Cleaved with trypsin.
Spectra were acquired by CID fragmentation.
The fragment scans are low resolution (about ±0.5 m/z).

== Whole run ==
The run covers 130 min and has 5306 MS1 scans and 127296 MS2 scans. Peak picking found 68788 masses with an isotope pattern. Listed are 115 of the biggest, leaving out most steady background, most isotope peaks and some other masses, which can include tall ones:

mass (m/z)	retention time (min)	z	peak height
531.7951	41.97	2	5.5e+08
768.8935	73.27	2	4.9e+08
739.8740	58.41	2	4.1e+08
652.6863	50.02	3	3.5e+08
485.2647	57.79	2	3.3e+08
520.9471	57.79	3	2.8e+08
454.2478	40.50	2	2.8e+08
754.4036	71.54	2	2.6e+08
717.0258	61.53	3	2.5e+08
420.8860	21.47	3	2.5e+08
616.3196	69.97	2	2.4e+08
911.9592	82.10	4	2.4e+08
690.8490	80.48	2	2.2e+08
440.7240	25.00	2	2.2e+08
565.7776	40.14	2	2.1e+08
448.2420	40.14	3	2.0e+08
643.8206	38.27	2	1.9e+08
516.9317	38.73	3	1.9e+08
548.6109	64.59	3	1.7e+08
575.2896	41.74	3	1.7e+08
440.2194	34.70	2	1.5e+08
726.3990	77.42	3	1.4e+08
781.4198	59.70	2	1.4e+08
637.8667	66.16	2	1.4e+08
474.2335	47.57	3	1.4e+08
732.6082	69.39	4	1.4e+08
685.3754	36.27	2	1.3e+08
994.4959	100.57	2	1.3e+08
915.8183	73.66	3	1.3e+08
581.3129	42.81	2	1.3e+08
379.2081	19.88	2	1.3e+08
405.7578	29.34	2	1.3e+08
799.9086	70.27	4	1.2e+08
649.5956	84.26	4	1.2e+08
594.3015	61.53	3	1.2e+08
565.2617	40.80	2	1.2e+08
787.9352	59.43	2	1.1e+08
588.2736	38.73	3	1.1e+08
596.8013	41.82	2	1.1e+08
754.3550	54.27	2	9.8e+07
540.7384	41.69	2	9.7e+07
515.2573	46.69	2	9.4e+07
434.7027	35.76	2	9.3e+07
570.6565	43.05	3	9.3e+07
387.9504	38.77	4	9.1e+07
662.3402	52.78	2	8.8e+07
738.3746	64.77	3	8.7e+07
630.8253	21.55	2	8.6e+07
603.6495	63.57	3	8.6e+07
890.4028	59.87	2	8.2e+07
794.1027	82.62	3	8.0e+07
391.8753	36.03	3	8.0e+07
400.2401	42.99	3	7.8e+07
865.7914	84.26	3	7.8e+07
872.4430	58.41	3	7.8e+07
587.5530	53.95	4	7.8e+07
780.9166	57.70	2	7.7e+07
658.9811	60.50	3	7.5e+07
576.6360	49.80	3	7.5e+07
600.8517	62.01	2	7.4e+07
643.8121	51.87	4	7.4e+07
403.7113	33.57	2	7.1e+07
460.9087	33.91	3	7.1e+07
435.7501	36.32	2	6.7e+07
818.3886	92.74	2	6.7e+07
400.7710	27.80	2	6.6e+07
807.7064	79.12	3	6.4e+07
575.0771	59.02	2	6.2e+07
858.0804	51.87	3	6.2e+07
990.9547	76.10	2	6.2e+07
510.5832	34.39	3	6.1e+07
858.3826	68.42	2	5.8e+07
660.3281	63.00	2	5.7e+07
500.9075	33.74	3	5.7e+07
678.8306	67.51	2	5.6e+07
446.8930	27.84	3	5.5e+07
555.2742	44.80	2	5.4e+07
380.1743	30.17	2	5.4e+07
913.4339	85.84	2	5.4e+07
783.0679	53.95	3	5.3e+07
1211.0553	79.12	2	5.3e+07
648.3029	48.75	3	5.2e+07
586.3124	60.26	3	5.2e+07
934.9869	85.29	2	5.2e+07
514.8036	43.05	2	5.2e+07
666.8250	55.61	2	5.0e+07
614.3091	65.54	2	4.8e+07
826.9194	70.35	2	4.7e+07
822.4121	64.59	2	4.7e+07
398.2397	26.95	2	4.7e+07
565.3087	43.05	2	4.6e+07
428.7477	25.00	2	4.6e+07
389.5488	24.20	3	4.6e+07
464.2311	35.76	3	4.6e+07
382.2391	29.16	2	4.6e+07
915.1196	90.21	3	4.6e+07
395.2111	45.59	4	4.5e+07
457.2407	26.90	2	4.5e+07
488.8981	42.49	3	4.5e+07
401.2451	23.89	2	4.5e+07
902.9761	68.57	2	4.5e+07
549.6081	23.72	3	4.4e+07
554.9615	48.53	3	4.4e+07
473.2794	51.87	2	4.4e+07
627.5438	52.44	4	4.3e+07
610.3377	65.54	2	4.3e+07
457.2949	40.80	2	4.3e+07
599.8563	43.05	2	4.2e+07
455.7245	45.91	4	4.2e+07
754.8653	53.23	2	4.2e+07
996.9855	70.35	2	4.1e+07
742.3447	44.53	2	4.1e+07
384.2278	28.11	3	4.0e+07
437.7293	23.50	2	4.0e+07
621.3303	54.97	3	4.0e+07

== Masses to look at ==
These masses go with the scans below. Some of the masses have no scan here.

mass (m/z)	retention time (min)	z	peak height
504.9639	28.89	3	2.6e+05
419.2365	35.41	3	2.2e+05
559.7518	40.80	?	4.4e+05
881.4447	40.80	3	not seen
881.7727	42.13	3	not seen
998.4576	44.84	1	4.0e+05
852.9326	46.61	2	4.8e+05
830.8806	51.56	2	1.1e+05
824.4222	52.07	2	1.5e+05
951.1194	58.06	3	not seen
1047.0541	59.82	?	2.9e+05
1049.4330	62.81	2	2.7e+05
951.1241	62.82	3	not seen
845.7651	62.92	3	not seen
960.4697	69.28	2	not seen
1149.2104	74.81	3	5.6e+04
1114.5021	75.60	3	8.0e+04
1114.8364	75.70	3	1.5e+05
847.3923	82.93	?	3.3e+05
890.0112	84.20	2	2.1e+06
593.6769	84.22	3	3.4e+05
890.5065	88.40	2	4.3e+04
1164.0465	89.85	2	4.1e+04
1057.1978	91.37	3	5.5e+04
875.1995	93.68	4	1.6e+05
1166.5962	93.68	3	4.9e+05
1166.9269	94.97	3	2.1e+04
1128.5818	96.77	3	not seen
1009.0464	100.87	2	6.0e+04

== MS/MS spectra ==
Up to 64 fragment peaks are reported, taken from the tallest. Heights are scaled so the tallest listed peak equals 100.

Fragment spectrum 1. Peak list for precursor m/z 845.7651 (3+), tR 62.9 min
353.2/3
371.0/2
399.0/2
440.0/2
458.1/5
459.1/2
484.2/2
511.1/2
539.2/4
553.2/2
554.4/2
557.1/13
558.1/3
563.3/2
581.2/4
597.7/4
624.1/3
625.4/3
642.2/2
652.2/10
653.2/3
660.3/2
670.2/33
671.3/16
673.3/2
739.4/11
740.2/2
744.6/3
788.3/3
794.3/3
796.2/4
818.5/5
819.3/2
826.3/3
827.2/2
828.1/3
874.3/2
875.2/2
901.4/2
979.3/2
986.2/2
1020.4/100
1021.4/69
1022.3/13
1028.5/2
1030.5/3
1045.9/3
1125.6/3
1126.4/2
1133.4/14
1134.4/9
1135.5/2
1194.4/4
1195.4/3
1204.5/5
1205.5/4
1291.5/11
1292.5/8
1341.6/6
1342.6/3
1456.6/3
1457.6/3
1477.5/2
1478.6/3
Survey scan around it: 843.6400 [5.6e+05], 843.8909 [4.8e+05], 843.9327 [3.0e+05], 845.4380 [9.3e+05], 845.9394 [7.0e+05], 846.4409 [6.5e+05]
Assignments: 557.1: y5-NH3, 558.1: y5-NH3 isotope, 597.7: b10^2+, 652.2: y17-H2O^3+ or y17-NH3^3+, 788.3: y7, 1030.5: y9, 1045.9: b18^2+, 1125.6: y10-H2O, 1194.4: b10, 1195.4: b10 isotope, 1291.5: b11, 1292.5: b11 isotope, 1341.6: y12, 1342.6: y12 isotope
Call: NLAHQHQSMFPTLEIDVEGQLK (fairly high, 90%)

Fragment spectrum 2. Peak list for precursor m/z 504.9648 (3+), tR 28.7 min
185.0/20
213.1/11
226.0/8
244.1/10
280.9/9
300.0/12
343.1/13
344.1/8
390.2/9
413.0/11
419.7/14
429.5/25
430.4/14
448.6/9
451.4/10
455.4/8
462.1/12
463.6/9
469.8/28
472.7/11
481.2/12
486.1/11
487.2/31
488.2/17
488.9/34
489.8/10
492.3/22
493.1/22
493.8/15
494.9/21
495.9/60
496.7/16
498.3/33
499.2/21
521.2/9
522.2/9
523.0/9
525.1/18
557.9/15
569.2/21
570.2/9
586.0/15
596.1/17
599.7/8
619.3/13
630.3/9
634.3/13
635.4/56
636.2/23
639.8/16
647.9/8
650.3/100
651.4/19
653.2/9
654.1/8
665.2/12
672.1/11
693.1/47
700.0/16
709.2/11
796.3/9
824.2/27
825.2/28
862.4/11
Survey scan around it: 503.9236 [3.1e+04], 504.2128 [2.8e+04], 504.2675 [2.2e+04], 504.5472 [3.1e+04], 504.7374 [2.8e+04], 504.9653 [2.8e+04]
Assignments: 244.1: y2, 343.1: y3, 472.7: b9^2+, 495.9: y9^2+, 569.2: y5, 570.2: y5 isotope, 586.0: b11^2+, 635.4: b12^2+, 693.1: y13^2+
Call: KPEAPPPKVPEVPK (fairly high, 95%)

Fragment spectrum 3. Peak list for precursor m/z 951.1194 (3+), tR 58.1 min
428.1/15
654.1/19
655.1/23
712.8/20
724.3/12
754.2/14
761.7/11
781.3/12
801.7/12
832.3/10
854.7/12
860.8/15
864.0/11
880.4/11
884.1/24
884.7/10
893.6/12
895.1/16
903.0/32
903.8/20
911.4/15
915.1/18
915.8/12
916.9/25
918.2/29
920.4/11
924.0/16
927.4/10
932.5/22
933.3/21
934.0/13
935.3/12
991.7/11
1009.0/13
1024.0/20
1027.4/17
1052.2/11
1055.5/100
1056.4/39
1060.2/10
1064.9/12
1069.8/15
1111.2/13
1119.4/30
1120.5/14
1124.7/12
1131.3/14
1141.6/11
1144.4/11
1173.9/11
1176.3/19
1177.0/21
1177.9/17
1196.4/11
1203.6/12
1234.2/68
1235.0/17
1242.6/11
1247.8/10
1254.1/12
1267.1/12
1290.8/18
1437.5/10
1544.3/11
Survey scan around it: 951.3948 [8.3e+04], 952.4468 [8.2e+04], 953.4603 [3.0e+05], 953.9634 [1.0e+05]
Assignments: 724.3: b7-H2O, 880.4: y8, 884.7: y24^3+, 934.0: y17^2+, 1055.5: y19^2+, 1119.4: y20^2+ or b21^2+, 1177.0: y21^2+, 1196.4: b11-NH3, 1234.2: y22^2+, 1290.8: y23^2+
Call: EAALNN[Deamidated]QPM[Oxidation]QVMAEPSNEPAPALFHK (low, 50%); alternatively EAALN[Deamidated]NQPM[Oxidation]QVMAEPSNEPAPALFHK (very low, 20%); alternatively EAALNNQ[Deamidated]PM[Oxidation]QVMAEPSNEPAPALFHK (very low, 10%)
These differ only in where the modification sits.

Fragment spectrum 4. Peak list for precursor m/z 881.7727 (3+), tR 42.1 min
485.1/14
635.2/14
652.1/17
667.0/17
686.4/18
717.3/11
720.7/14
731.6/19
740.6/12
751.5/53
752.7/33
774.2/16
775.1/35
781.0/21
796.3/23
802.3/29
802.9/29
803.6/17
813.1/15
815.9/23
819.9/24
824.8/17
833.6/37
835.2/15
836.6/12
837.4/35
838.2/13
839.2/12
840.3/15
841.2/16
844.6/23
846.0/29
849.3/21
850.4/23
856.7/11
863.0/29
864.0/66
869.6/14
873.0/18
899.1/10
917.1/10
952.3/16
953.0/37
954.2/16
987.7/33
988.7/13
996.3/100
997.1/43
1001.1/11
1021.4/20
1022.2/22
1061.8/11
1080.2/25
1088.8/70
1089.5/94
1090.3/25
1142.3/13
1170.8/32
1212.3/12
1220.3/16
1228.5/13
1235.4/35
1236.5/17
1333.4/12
Assignments: 751.5: y14^2+, 796.3: y7, 802.3: y15^2+ or b16-H2O^2+, 837.4: y16^2+, 850.4: b8-H2O, 952.3: b9-NH3 or y18^2+, 996.3: y19^2+, 1021.4: y9, 1088.8: y21^2+
Call: TSDYGQSETATPALAQPQPAKPVER isolated at M+1 (medium, 80%)

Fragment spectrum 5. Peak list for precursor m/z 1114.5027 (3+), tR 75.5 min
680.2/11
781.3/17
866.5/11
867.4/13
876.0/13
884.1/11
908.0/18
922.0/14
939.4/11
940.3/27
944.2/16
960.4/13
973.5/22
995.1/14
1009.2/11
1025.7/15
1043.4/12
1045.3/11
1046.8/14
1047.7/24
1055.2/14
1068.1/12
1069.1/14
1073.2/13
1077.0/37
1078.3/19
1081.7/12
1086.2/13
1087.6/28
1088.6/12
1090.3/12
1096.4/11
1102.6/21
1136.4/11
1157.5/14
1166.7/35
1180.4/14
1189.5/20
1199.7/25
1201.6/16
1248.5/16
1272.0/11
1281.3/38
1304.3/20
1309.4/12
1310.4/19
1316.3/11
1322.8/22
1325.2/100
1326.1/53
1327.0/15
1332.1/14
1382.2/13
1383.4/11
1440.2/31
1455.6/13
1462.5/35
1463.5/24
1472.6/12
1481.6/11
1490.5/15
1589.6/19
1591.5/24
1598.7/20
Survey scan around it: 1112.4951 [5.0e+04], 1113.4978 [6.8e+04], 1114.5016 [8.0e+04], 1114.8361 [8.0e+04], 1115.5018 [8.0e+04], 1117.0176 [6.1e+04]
Assignments: 680.2: y6, 781.3: y7, 876.0: b15^2+, 940.3: b16^2+, 944.2: y8, 1045.3: y9, 1077.0: b19^2+, 1081.7: y20^2+, 1102.6: y10, 1180.4: b10, 1189.5: y11, 1199.7: b22^2+, 1281.3: b23^2+, 1304.3: y12, 1309.4: b11, 1462.5: y14, 1463.5: y14 isotope, 1481.6: b27-H2O^2+ or a13, 1490.5: b27^2+, 1591.5: y15
Call: FSFHDNTAFLEISQLEGTDSGTYTC[Carbamidomethyl]SATNK (high, 99%)

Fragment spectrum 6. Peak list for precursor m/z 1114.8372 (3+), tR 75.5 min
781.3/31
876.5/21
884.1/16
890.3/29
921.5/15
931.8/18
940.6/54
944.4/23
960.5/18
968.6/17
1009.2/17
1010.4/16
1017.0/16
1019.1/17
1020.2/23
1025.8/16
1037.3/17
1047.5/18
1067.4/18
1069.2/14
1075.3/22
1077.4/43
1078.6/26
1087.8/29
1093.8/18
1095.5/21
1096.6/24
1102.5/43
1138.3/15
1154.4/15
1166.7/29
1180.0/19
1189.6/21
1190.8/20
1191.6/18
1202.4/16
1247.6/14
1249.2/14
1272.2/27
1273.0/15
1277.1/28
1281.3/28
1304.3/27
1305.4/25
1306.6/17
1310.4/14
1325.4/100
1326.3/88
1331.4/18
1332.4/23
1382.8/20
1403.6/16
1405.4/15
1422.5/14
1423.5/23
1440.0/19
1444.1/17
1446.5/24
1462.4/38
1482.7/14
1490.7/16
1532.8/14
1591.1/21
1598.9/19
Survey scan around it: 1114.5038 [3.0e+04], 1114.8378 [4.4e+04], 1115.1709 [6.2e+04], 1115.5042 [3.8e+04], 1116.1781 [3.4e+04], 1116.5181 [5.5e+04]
Assignments: 781.3: y7, 940.6: b16^2+, 944.4: y8, 1017.0: y19^2+, 1067.4: b9, 1077.4: b19^2+, 1102.5: y10, 1138.3: y21^2+, 1189.6: y11, 1304.3: y12, 1305.4: y12 isotope, 1405.4: y13, 1422.5: b12, 1462.4: y14, 1490.7: b27^2+
Call: FSFHDNTAFLEISQLEGTDSGTYTC[Carbamidomethyl]SATNK isolated at M+1 (fairly high, 85%)

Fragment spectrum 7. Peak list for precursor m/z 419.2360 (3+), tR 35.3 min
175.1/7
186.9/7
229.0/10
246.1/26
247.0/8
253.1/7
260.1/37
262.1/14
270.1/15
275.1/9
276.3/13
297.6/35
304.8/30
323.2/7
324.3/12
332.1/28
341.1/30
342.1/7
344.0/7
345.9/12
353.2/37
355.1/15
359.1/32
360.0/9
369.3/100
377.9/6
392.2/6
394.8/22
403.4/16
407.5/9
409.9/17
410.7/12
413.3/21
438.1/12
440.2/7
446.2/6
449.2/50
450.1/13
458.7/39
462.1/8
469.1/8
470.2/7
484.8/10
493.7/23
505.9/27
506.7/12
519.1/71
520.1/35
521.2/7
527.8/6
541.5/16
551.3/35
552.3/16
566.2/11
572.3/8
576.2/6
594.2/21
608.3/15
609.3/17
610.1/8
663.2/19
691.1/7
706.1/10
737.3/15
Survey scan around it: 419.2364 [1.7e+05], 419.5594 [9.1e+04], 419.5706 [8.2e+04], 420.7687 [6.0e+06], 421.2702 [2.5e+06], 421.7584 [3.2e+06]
Assignments: 175.1: y1, 229.0: y2-NH3, 246.1: y2, 253.1: b2-NH3, 260.1: y4^2+, 270.1: b2, 276.3: b5^2+, 304.8: b6^2+, 341.1: y3-H2O, 344.0: y6-H2O^2+, 353.2: y6^2+, 359.1: y3, 360.0: y3 isotope, 369.3: b7^2+, 409.9: y7^2+, 413.3: precursor-H2O^3+, 438.1: b4, 440.2: b8-H2O^2+, 449.2: b8^2+, 493.7: y9^2+, 505.9: b9^2+, 519.1: y4, 541.5: b10^2+, 551.3: b5, 552.3: b5 isotope, 608.3: b6, 737.3: b7
Call: LRPALGEC[Carbamidomethyl]LAR (high, 99%)

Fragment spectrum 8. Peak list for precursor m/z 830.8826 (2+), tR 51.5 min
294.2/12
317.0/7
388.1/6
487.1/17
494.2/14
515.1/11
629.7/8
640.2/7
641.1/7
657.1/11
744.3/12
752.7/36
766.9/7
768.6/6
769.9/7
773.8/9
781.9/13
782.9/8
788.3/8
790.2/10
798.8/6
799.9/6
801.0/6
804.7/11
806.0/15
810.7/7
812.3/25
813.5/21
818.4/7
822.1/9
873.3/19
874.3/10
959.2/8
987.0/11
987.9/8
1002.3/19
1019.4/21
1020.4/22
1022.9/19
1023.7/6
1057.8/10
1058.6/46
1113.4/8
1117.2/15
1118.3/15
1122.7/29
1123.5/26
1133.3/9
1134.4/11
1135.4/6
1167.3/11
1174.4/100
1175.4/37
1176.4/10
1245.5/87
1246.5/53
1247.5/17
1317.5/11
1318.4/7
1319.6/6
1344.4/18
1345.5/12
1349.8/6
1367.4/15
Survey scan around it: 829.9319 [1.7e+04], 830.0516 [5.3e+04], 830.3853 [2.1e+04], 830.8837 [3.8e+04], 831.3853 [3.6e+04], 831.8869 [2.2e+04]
Assignments: 294.2: y2, 317.0: b3, 388.1: a4, 487.1: b5, 494.2: y4, 640.2: y5-NH3, 641.1: b7-H2O, 657.1: y5, 744.3: y6, 752.7: y13^2+, 788.3: b8, 873.3: y7, 874.3: y7 isotope, 1002.3: y8, 1167.3: b11, 1174.4: y10, 1175.4: y10 isotope, 1245.5: y11, 1246.5: y11 isotope, 1344.4: y12, 1345.5: y12 isotope, 1367.4: b13
Call: VGC[Carbamidomethyl]VAGDEESYTVFK (high, 99%)

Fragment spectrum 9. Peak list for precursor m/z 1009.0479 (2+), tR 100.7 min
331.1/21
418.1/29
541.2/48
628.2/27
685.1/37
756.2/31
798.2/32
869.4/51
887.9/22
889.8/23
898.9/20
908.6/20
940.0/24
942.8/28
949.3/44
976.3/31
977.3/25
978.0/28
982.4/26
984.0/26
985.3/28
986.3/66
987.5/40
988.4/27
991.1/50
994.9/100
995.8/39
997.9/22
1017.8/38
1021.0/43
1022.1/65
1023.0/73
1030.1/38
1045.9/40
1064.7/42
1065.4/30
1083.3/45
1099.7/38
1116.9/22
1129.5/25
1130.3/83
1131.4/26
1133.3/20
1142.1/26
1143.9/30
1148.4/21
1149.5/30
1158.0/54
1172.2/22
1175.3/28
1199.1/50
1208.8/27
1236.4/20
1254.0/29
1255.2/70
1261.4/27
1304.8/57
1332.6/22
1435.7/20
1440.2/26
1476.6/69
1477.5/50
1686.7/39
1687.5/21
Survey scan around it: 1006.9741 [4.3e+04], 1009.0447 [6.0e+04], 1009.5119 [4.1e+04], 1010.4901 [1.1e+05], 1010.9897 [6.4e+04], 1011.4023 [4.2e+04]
Assignments: 331.1: y3, 541.2: y5, 628.2: y6, 685.1: y7 or y14^2+, 756.2: y8, 869.4: y9, 887.9: y18-H2O^2+, 982.4: y10, 1065.4: y11-H2O, 1083.3: y11, 1148.4: b11, 1261.4: b12, 1332.6: b13, 1476.6: b15, 1477.5: b15 isotope, 1686.7: b17, 1687.5: b17 isotope
Call: [Gln->pyro-Glu]-QIPTPEDAVTILAGSPLSPK (high, 99%)

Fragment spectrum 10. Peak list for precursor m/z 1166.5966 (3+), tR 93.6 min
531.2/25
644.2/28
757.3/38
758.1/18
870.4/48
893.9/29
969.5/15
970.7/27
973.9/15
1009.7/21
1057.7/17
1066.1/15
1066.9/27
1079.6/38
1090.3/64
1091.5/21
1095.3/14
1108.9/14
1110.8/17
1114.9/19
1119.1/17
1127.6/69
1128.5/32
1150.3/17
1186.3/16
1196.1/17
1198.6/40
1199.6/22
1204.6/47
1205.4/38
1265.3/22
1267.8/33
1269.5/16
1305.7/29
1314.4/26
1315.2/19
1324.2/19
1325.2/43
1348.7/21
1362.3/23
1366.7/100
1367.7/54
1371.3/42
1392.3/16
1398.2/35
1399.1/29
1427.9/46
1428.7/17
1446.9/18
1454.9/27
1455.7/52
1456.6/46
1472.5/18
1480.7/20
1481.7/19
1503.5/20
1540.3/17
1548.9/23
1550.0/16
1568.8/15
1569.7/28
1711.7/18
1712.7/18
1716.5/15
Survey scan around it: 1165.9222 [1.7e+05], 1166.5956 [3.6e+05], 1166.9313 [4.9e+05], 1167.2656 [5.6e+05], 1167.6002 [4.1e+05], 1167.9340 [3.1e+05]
Assignments: 531.2: y4, 644.2: y5, 757.3: y6, 870.4: y7, 893.9: b16^2+, 969.5: y8, 973.9: b17^2+, 1009.7: b18^2+, 1057.7: y29^3+ or b19-H2O^2+, 1066.9: b19^2+, 1095.3: y30^3+, 1114.9: b20^2+, 1127.6: y10, 1128.5: y10 isotope, 1150.3: b21^2+, 1186.3: b22^2+, 1198.6: y11, 1199.6: y11 isotope, 1204.6: y23^2+, 1265.3: b24^2+, 1305.7: b25-H2O^2+, 1314.4: b25^2+, 1325.2: y25-H2O^2+, 1348.7: y13-H2O, 1362.3: b26-H2O^2+, 1366.7: y13, 1367.7: y13 isotope, 1371.3: b26^2+, 1427.9: b27^2+, 1455.7: y27^2+, 1472.5: b13, 1480.7: y14, 1481.7: y14 isotope, 1548.9: b29^2+, 1711.7: y16, 1712.7: y16 isotope
Call: DVLFLKDC[Carbamidomethyl]VGPEVENAC[Carbamidomethyl]ANPAAGTVILLENLR (high, 99%)

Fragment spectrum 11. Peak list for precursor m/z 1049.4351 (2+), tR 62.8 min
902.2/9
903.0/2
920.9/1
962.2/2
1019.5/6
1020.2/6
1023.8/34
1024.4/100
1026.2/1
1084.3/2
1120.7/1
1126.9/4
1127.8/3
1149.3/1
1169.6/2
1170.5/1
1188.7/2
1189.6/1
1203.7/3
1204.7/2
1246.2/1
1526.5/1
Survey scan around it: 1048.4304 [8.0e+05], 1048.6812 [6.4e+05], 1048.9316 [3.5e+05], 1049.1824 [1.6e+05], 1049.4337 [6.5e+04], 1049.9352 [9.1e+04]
Assignments: 1019.5: b8-NH3
Call: C[Carbamidomethyl]PWQEFTSYQDYSSGSR (low, 60%)

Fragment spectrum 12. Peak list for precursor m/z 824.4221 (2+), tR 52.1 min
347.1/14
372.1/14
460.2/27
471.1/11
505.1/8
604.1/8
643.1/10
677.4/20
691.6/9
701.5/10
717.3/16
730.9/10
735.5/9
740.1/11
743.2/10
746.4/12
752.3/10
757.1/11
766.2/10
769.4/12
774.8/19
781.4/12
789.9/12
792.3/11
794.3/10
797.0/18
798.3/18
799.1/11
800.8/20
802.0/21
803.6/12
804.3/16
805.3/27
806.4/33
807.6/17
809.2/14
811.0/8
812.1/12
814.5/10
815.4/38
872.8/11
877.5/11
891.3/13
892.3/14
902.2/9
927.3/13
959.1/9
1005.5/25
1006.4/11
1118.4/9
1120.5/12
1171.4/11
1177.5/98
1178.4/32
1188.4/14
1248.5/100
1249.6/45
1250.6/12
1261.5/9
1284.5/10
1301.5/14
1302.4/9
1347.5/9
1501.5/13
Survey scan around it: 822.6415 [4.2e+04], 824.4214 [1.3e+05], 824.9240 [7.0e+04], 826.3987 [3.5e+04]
Assignments: 347.1: y3, 372.1: a4, 460.2: y4, 471.1: b5, 643.1: b7, 717.3: y7, 740.1: b8-NH3, 757.1: b8, 774.8: y16^2+, 815.4: precursor-H2O^2+, 891.3: y9, 1005.5: y10, 1006.4: y10 isotope, 1120.5: y11, 1171.4: b13-NH3, 1177.5: y12, 1178.4: y12 isotope, 1188.4: b13, 1248.5: y13, 1249.6: y13 isotope, 1284.5: b14-NH3, 1301.5: b14, 1302.4: b14 isotope, 1347.5: y14, 1501.5: b16
Call: VSNVAGDNACSGILTVK (high, 99%)

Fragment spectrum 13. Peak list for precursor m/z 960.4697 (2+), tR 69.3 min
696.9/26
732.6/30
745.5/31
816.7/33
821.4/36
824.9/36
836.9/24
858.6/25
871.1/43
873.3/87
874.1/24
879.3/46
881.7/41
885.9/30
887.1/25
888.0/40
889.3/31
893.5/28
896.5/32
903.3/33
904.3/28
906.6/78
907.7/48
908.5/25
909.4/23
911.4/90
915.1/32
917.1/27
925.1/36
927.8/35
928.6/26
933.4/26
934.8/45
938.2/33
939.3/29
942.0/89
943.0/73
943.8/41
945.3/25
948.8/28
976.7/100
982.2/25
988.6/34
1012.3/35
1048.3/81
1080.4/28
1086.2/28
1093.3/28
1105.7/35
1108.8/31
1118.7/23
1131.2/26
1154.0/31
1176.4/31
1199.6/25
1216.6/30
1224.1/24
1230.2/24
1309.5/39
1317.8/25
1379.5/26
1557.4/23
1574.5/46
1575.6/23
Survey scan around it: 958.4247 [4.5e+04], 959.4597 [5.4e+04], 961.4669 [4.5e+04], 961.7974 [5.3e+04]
Assignments: nothing assigned
Call: none found

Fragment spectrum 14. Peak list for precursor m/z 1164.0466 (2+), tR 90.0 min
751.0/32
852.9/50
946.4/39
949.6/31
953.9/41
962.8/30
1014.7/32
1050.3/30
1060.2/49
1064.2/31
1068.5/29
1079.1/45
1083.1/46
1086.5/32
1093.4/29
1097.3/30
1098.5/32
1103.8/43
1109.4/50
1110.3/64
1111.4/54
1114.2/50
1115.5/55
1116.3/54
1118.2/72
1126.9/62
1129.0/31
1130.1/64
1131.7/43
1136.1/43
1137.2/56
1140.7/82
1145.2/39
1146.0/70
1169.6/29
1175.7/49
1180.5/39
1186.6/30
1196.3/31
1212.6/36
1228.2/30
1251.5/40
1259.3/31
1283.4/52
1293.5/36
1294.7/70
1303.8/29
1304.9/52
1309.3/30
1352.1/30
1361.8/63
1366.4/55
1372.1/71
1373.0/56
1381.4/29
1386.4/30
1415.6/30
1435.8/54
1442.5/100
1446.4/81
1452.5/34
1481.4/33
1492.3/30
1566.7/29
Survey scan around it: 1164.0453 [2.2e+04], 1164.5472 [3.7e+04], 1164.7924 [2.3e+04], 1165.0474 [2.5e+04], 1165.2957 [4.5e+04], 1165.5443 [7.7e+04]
Assignments: 1196.3: y10, 1366.4: y12
Call: NTEINFQLGIEFDEVTADDR isolated at M+1 (low, 50%)

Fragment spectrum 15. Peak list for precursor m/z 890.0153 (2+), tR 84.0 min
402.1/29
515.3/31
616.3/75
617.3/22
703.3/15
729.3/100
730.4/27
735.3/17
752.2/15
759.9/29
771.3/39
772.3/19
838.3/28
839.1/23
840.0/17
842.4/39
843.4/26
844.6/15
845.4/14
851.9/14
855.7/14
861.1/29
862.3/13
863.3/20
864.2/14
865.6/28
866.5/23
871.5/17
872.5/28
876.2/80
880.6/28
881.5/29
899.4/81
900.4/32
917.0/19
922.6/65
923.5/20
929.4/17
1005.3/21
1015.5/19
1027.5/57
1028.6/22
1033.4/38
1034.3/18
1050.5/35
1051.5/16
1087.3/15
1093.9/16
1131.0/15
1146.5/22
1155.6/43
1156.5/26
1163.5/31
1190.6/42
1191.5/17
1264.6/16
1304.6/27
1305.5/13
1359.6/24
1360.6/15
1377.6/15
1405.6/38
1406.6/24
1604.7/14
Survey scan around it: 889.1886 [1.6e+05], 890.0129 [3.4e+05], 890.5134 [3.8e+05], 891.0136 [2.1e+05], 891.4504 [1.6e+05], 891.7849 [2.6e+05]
Assignments: 402.1: y3, 515.3: y4, 616.3: y5, 617.3: y5 isotope, 703.3: y12^2+, 729.3: y6, 730.4: y6 isotope, 735.3: b6-NH3, 752.2: b6, 759.9: y13^2+, 842.4: y7, 843.4: y7 isotope, 863.3: b7-NH3, 864.2: b7-NH3 isotope, 899.4: y8, 900.4: y8 isotope, 1027.5: y9, 1028.6: y9 isotope, 1033.4: b9-NH3, 1034.3: b9-NH3 isotope, 1050.5: b9, 1051.5: b9 isotope, 1146.5: b10-NH3, 1163.5: b10, 1190.6: y10, 1191.5: y10 isotope, 1264.6: b11, 1304.6: y11, 1305.5: y11 isotope, 1359.6: b12-H2O, 1377.6: b12, 1405.6: y12, 1406.6: y12 isotope, 1604.7: b14
Call: FLITNYQGILTLNIR (high, 99%)

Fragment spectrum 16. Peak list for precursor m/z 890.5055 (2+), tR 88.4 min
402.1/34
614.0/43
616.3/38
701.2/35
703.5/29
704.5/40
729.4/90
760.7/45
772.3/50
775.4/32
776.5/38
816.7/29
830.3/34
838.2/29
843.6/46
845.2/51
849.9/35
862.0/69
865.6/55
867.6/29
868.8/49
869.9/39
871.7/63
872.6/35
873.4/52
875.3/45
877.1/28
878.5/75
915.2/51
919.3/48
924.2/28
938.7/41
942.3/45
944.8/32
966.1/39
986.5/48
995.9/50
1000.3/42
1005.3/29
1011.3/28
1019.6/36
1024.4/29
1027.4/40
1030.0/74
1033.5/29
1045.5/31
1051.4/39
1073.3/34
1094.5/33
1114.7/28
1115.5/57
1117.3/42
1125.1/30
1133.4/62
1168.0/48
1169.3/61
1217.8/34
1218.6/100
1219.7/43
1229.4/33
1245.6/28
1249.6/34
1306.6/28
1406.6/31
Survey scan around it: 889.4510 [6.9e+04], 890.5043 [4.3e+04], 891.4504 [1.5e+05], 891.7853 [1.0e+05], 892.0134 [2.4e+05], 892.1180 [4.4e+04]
Assignments: 402.1: y3, 616.3: y5, 729.4: y6, 760.7: y13^2+, 1027.4: y9, 1033.5: b9-H2O, 1051.4: b9, 1406.6: y12
Call: FLITN[Deamidated]YQGILTLNIR (low, 50%); alternatively FLITNYQ[Deamidated]GILTLNIR (very low, 5%)
These differ only in where the modification sits.

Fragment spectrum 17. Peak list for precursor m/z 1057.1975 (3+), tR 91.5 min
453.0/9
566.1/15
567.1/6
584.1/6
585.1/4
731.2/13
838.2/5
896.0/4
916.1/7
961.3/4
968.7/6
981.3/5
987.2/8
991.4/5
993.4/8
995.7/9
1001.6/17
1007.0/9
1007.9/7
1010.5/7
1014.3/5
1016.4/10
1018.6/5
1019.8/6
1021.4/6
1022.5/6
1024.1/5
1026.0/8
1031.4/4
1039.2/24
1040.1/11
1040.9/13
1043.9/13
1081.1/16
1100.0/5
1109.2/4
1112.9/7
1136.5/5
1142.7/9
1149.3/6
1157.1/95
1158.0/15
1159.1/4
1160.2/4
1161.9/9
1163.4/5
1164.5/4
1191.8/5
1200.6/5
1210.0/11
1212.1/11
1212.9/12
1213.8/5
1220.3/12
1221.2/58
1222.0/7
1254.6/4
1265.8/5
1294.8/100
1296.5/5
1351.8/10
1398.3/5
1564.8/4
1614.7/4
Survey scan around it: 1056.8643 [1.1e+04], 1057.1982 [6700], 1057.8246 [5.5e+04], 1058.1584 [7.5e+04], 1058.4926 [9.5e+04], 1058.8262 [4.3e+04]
Assignments: 968.7: b22^2+, 1007.0: y21-H2O^2+ or y33-H2O^3+, 1016.4: y21^2+
Call: MP[Oxidation]GGPKPGGGPGMGAPGGHPKPPHRGGGEPRGGR isolated at M+2 (very low, 25%); alternatively M[Oxidation]PGGPKPGGGPGMGAPGGHPKPPHRGGGEPRGGR isolated at M+2 (very low, 10%); alternatively MPGGPKPGGGPGMGAP[Oxidation]GGHPKPPHRGGGEPRGGR isolated at M+2 (very low, 5%); alternatively MPGGPKP[Oxidation]GGGPGMGAPGGHPKPPHRGGGEPRGGR isolated at M+2 (very low, 5%)
These differ only in where the modification sits.

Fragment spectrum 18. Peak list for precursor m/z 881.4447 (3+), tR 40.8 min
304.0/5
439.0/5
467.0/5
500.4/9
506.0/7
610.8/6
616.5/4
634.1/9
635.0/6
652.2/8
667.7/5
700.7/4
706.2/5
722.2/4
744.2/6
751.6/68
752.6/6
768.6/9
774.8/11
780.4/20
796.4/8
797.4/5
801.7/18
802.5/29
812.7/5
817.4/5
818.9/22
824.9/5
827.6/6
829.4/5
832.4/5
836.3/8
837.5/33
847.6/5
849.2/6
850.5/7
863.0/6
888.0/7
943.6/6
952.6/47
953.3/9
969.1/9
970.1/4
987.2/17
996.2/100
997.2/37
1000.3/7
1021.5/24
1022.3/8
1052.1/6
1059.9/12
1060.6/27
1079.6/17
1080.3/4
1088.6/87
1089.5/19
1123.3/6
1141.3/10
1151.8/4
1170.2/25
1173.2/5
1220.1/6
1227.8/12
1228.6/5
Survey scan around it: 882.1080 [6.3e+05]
Assignments: 467.0: b4, 500.4: y4, 634.1: b6-H2O, 652.2: b6, 722.2: b7-NH3, 751.6: y14^2+, 780.4: y22^3+, 796.4: y7, 797.4: y7 isotope, 801.7: y15^2+, 818.9: y23^3+, 837.5: y16^2+, 888.0: y17^2+, 952.6: y18^2+, 969.1: b9, 970.1: b9 isotope, 987.2: y19-H2O^2+, 996.2: y19^2+, 1021.5: y9, 1059.9: y20^2+, 1079.6: y21-H2O^2+, 1088.6: y21^2+, 1123.3: b11-H2O, 1141.3: b11, 1170.2: y22^2+ or b23^2+, 1227.8: y23^2+
Call: TSDYGQSETATPALAQPQPAKPVER (high, 99%)

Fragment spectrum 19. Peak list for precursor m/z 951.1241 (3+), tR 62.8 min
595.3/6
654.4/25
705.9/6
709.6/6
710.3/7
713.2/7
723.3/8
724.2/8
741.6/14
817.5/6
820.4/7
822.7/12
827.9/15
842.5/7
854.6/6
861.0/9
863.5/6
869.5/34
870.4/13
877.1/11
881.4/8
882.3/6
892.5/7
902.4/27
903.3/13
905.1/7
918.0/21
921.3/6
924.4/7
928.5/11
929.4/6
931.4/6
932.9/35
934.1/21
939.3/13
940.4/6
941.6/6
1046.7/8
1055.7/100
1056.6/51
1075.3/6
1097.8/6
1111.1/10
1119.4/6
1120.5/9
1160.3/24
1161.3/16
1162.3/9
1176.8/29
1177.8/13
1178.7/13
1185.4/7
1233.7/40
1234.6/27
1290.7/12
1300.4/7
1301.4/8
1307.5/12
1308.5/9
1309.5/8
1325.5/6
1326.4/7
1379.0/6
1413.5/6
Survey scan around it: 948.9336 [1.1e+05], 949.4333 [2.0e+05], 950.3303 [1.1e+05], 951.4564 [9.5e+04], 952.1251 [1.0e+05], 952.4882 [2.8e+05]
Assignments: 595.3: b6-H2O, 654.4: y12^2+, 723.3: b7-H2O, 863.5: y8-NH3, 869.5: y16^2+, 1046.7: y19-H2O^2+, 1055.7: y19^2+, 1176.8: y21^2+, 1233.7: y22^2+, 1307.5: y12, 1308.5: y12 isotope
Call: EAALNNQPM[Oxidation]QVMAEPSNEPAPALFHK isolated at M+1 (fairly high, 90%)

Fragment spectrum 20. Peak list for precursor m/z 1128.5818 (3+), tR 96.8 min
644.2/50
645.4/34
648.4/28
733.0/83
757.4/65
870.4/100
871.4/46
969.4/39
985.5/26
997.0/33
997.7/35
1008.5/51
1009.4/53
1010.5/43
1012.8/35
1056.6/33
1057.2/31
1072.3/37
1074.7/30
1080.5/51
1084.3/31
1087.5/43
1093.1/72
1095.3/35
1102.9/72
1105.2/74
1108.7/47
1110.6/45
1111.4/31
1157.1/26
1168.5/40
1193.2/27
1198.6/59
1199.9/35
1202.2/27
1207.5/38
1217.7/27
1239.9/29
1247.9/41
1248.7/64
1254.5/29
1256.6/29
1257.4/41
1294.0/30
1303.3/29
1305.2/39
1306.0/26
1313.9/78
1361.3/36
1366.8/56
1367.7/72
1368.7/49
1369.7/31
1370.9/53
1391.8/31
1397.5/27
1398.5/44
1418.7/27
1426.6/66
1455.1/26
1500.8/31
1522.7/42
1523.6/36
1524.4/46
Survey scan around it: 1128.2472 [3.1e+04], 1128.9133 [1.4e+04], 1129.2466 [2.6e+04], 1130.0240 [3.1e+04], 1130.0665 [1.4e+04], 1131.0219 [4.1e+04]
Compared with scan 10, the neutral mass is about 114.04 Da lighter. The peaks in common include scan 10's y5, y6, y7, y11 and y13. Moved by the same mass, divided by the ion's charge: that scan's b25^2+ to 1257.4, b27^2+ to 1370.9, y27^2+ to 1398.5.
Assignments: 644.2: y5, 757.4: y6, 870.4: y7, 871.4: y7 isotope, 985.5: y19^2+, 1009.4: b19^2+, 1198.6: y11, 1257.4: b25^2+, 1366.8: y13, 1370.9: b27^2+, 1398.5: y27^2+, 1455.1: y28^2+
Call: DVLFLKDCVGPEVENACANPAAGTVILLENLR (fairly high, 90%)

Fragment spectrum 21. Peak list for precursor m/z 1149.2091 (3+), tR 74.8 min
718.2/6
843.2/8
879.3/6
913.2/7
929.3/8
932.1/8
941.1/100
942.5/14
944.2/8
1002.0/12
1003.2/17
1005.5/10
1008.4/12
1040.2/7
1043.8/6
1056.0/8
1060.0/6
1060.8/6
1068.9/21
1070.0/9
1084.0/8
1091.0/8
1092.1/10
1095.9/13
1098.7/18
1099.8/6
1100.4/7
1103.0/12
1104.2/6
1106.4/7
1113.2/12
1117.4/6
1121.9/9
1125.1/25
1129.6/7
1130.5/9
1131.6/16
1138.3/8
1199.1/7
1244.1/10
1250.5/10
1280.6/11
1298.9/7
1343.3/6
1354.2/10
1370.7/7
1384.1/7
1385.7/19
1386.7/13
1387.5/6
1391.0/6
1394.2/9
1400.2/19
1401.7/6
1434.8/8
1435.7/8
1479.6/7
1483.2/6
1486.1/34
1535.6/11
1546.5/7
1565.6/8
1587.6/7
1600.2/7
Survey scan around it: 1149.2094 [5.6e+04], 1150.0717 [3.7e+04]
Assignments: nothing assigned
Call: no confident match

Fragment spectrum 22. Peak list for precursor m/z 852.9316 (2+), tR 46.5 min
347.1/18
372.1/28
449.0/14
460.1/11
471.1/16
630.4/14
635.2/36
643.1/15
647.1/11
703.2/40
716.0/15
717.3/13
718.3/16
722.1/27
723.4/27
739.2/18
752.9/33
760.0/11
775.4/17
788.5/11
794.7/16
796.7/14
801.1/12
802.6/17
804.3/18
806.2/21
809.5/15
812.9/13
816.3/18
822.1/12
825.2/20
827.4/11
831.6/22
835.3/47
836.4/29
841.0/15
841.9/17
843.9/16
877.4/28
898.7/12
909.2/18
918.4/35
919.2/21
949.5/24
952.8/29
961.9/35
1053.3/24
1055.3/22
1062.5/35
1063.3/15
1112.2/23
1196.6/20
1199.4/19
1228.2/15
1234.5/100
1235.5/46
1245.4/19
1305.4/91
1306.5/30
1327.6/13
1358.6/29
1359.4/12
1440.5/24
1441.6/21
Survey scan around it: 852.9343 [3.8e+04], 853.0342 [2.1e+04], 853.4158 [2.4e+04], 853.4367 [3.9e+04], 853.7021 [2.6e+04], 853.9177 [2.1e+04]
Relative to scan 12, this peptide measures about 57.02 Da heavier. Recurring here: scan 12's b5, b7, y3, y4 and y7. Shifted by that mass: that scan's b13 to 1245.4, b14 to 1358.6, y10 to 1062.5, y12 to 1234.5, y13 to 1305.4.
Assignments: 347.1: y3, 372.1: a4, 460.1: y4, 471.1: b5, 630.4: y6, 643.1: b7, 703.2: y14^2+, 717.3: y7, 739.2: b8-H2O, 760.0: y15^2+, 843.9: precursor-H2O^2+, 877.4: y8, 1062.5: y10, 1063.3: y10 isotope, 1234.5: y12, 1235.5: y12 isotope, 1245.4: b13, 1305.4: y13, 1306.5: y13 isotope, 1358.6: b14
Call: VSNVAGDNAC[Carbamidomethyl]SGILTVK (high, 99%)

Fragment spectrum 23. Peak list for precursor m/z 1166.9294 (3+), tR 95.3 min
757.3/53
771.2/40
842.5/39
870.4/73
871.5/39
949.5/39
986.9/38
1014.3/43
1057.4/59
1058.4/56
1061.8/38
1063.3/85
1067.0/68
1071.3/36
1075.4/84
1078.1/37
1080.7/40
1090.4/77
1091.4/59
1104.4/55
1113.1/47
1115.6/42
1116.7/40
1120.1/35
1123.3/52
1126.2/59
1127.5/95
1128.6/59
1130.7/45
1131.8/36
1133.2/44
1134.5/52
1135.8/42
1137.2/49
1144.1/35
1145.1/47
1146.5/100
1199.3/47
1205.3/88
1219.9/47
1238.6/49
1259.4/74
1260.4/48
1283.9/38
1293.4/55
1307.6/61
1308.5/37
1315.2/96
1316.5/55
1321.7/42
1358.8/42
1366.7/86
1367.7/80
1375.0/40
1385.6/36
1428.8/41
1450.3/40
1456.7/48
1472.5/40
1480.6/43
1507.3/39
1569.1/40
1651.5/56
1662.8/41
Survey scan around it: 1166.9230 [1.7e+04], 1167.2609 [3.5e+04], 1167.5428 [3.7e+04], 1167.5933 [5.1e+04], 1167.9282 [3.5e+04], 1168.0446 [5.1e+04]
Assignments: 757.3: y6, 870.4: y7, 871.5: y7 isotope, 949.5: y18^2+, 1067.0: b19^2+, 1090.4: b9, 1091.4: b9 isotope, 1115.6: b20^2+, 1127.5: y10, 1128.6: y10 isotope, 1205.3: y23^2+, 1315.2: b25^2+, 1366.7: y13, 1367.7: y13 isotope, 1472.5: b13, 1480.6: y14, 1662.8: b31^2+
Call: DVLFLKDC[Carbamidomethyl]VGPEVEN[Deamidated]AC[Carbamidomethyl]ANPAAGTVILLENLR (low, 45%); alternatively DVLFLKDC[Carbamidomethyl]VGPEVENAC[Carbamidomethyl]AN[Deamidated]PAAGTVILLENLR (very low, 20%)
These differ only in where the modification sits.

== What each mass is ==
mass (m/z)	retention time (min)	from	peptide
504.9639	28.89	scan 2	KPEAPPPKVPEVPK
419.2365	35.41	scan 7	LRPALGEC[Carbamidomethyl]LAR
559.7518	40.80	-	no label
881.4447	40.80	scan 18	TSDYGQSETATPALAQPQPAKPVER
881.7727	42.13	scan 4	TSDYGQSETATPALAQPQPAKPVER isolated at M+1 (uncertain)
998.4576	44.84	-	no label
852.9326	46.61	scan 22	VSNVAGDNAC[Carbamidomethyl]SGILTVK
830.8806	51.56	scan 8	VGC[Carbamidomethyl]VAGDEESYTVFK
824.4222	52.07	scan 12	VSNVAGDNACSGILTVK
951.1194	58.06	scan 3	EAALNN[Deamidated]QPM[Oxidation]QVMAEPSNEPAPALFHK (only a guess)
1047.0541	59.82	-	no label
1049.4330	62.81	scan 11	C[Carbamidomethyl]PWQEFTSYQDYSSGSR (uncertain)
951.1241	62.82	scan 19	EAALNNQPM[Oxidation]QVMAEPSNEPAPALFHK isolated at M+1
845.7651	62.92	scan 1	NLAHQHQSMFPTLEIDVEGQLK
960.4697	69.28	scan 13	no label
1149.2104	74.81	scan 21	no label
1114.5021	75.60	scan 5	FSFHDNTAFLEISQLEGTDSGTYTC[Carbamidomethyl]SATNK
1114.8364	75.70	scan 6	FSFHDNTAFLEISQLEGTDSGTYTC[Carbamidomethyl]SATNK isolated at M+1
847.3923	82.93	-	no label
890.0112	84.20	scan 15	FLITNYQGILTLNIR
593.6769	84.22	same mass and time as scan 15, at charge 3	FLITNYQGILTLNIR
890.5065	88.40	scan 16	FLITN[Deamidated]YQGILTLNIR (only a guess)
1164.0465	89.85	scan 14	NTEINFQLGIEFDEVTADDR isolated at M+1 (only a guess)
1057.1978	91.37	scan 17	MP[Oxidation]GGPKPGGGPGMGAPGGHPKPPHRGGGEPRGGR isolated at M+2 (only a guess)
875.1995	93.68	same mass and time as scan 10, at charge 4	DVLFLKDC[Carbamidomethyl]VGPEVENAC[Carbamidomethyl]ANPAAGTVILLENLR
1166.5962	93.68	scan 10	DVLFLKDC[Carbamidomethyl]VGPEVENAC[Carbamidomethyl]ANPAAGTVILLENLR
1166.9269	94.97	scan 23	DVLFLKDC[Carbamidomethyl]VGPEVEN[Deamidated]AC[Carbamidomethyl]ANPAAGTVILLENLR (only a guess)
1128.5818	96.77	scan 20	DVLFLKDCVGPEVENACANPAAGTVILLENLR
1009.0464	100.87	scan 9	[Gln->pyro-Glu]-QIPTPEDAVTILAGSPLSPK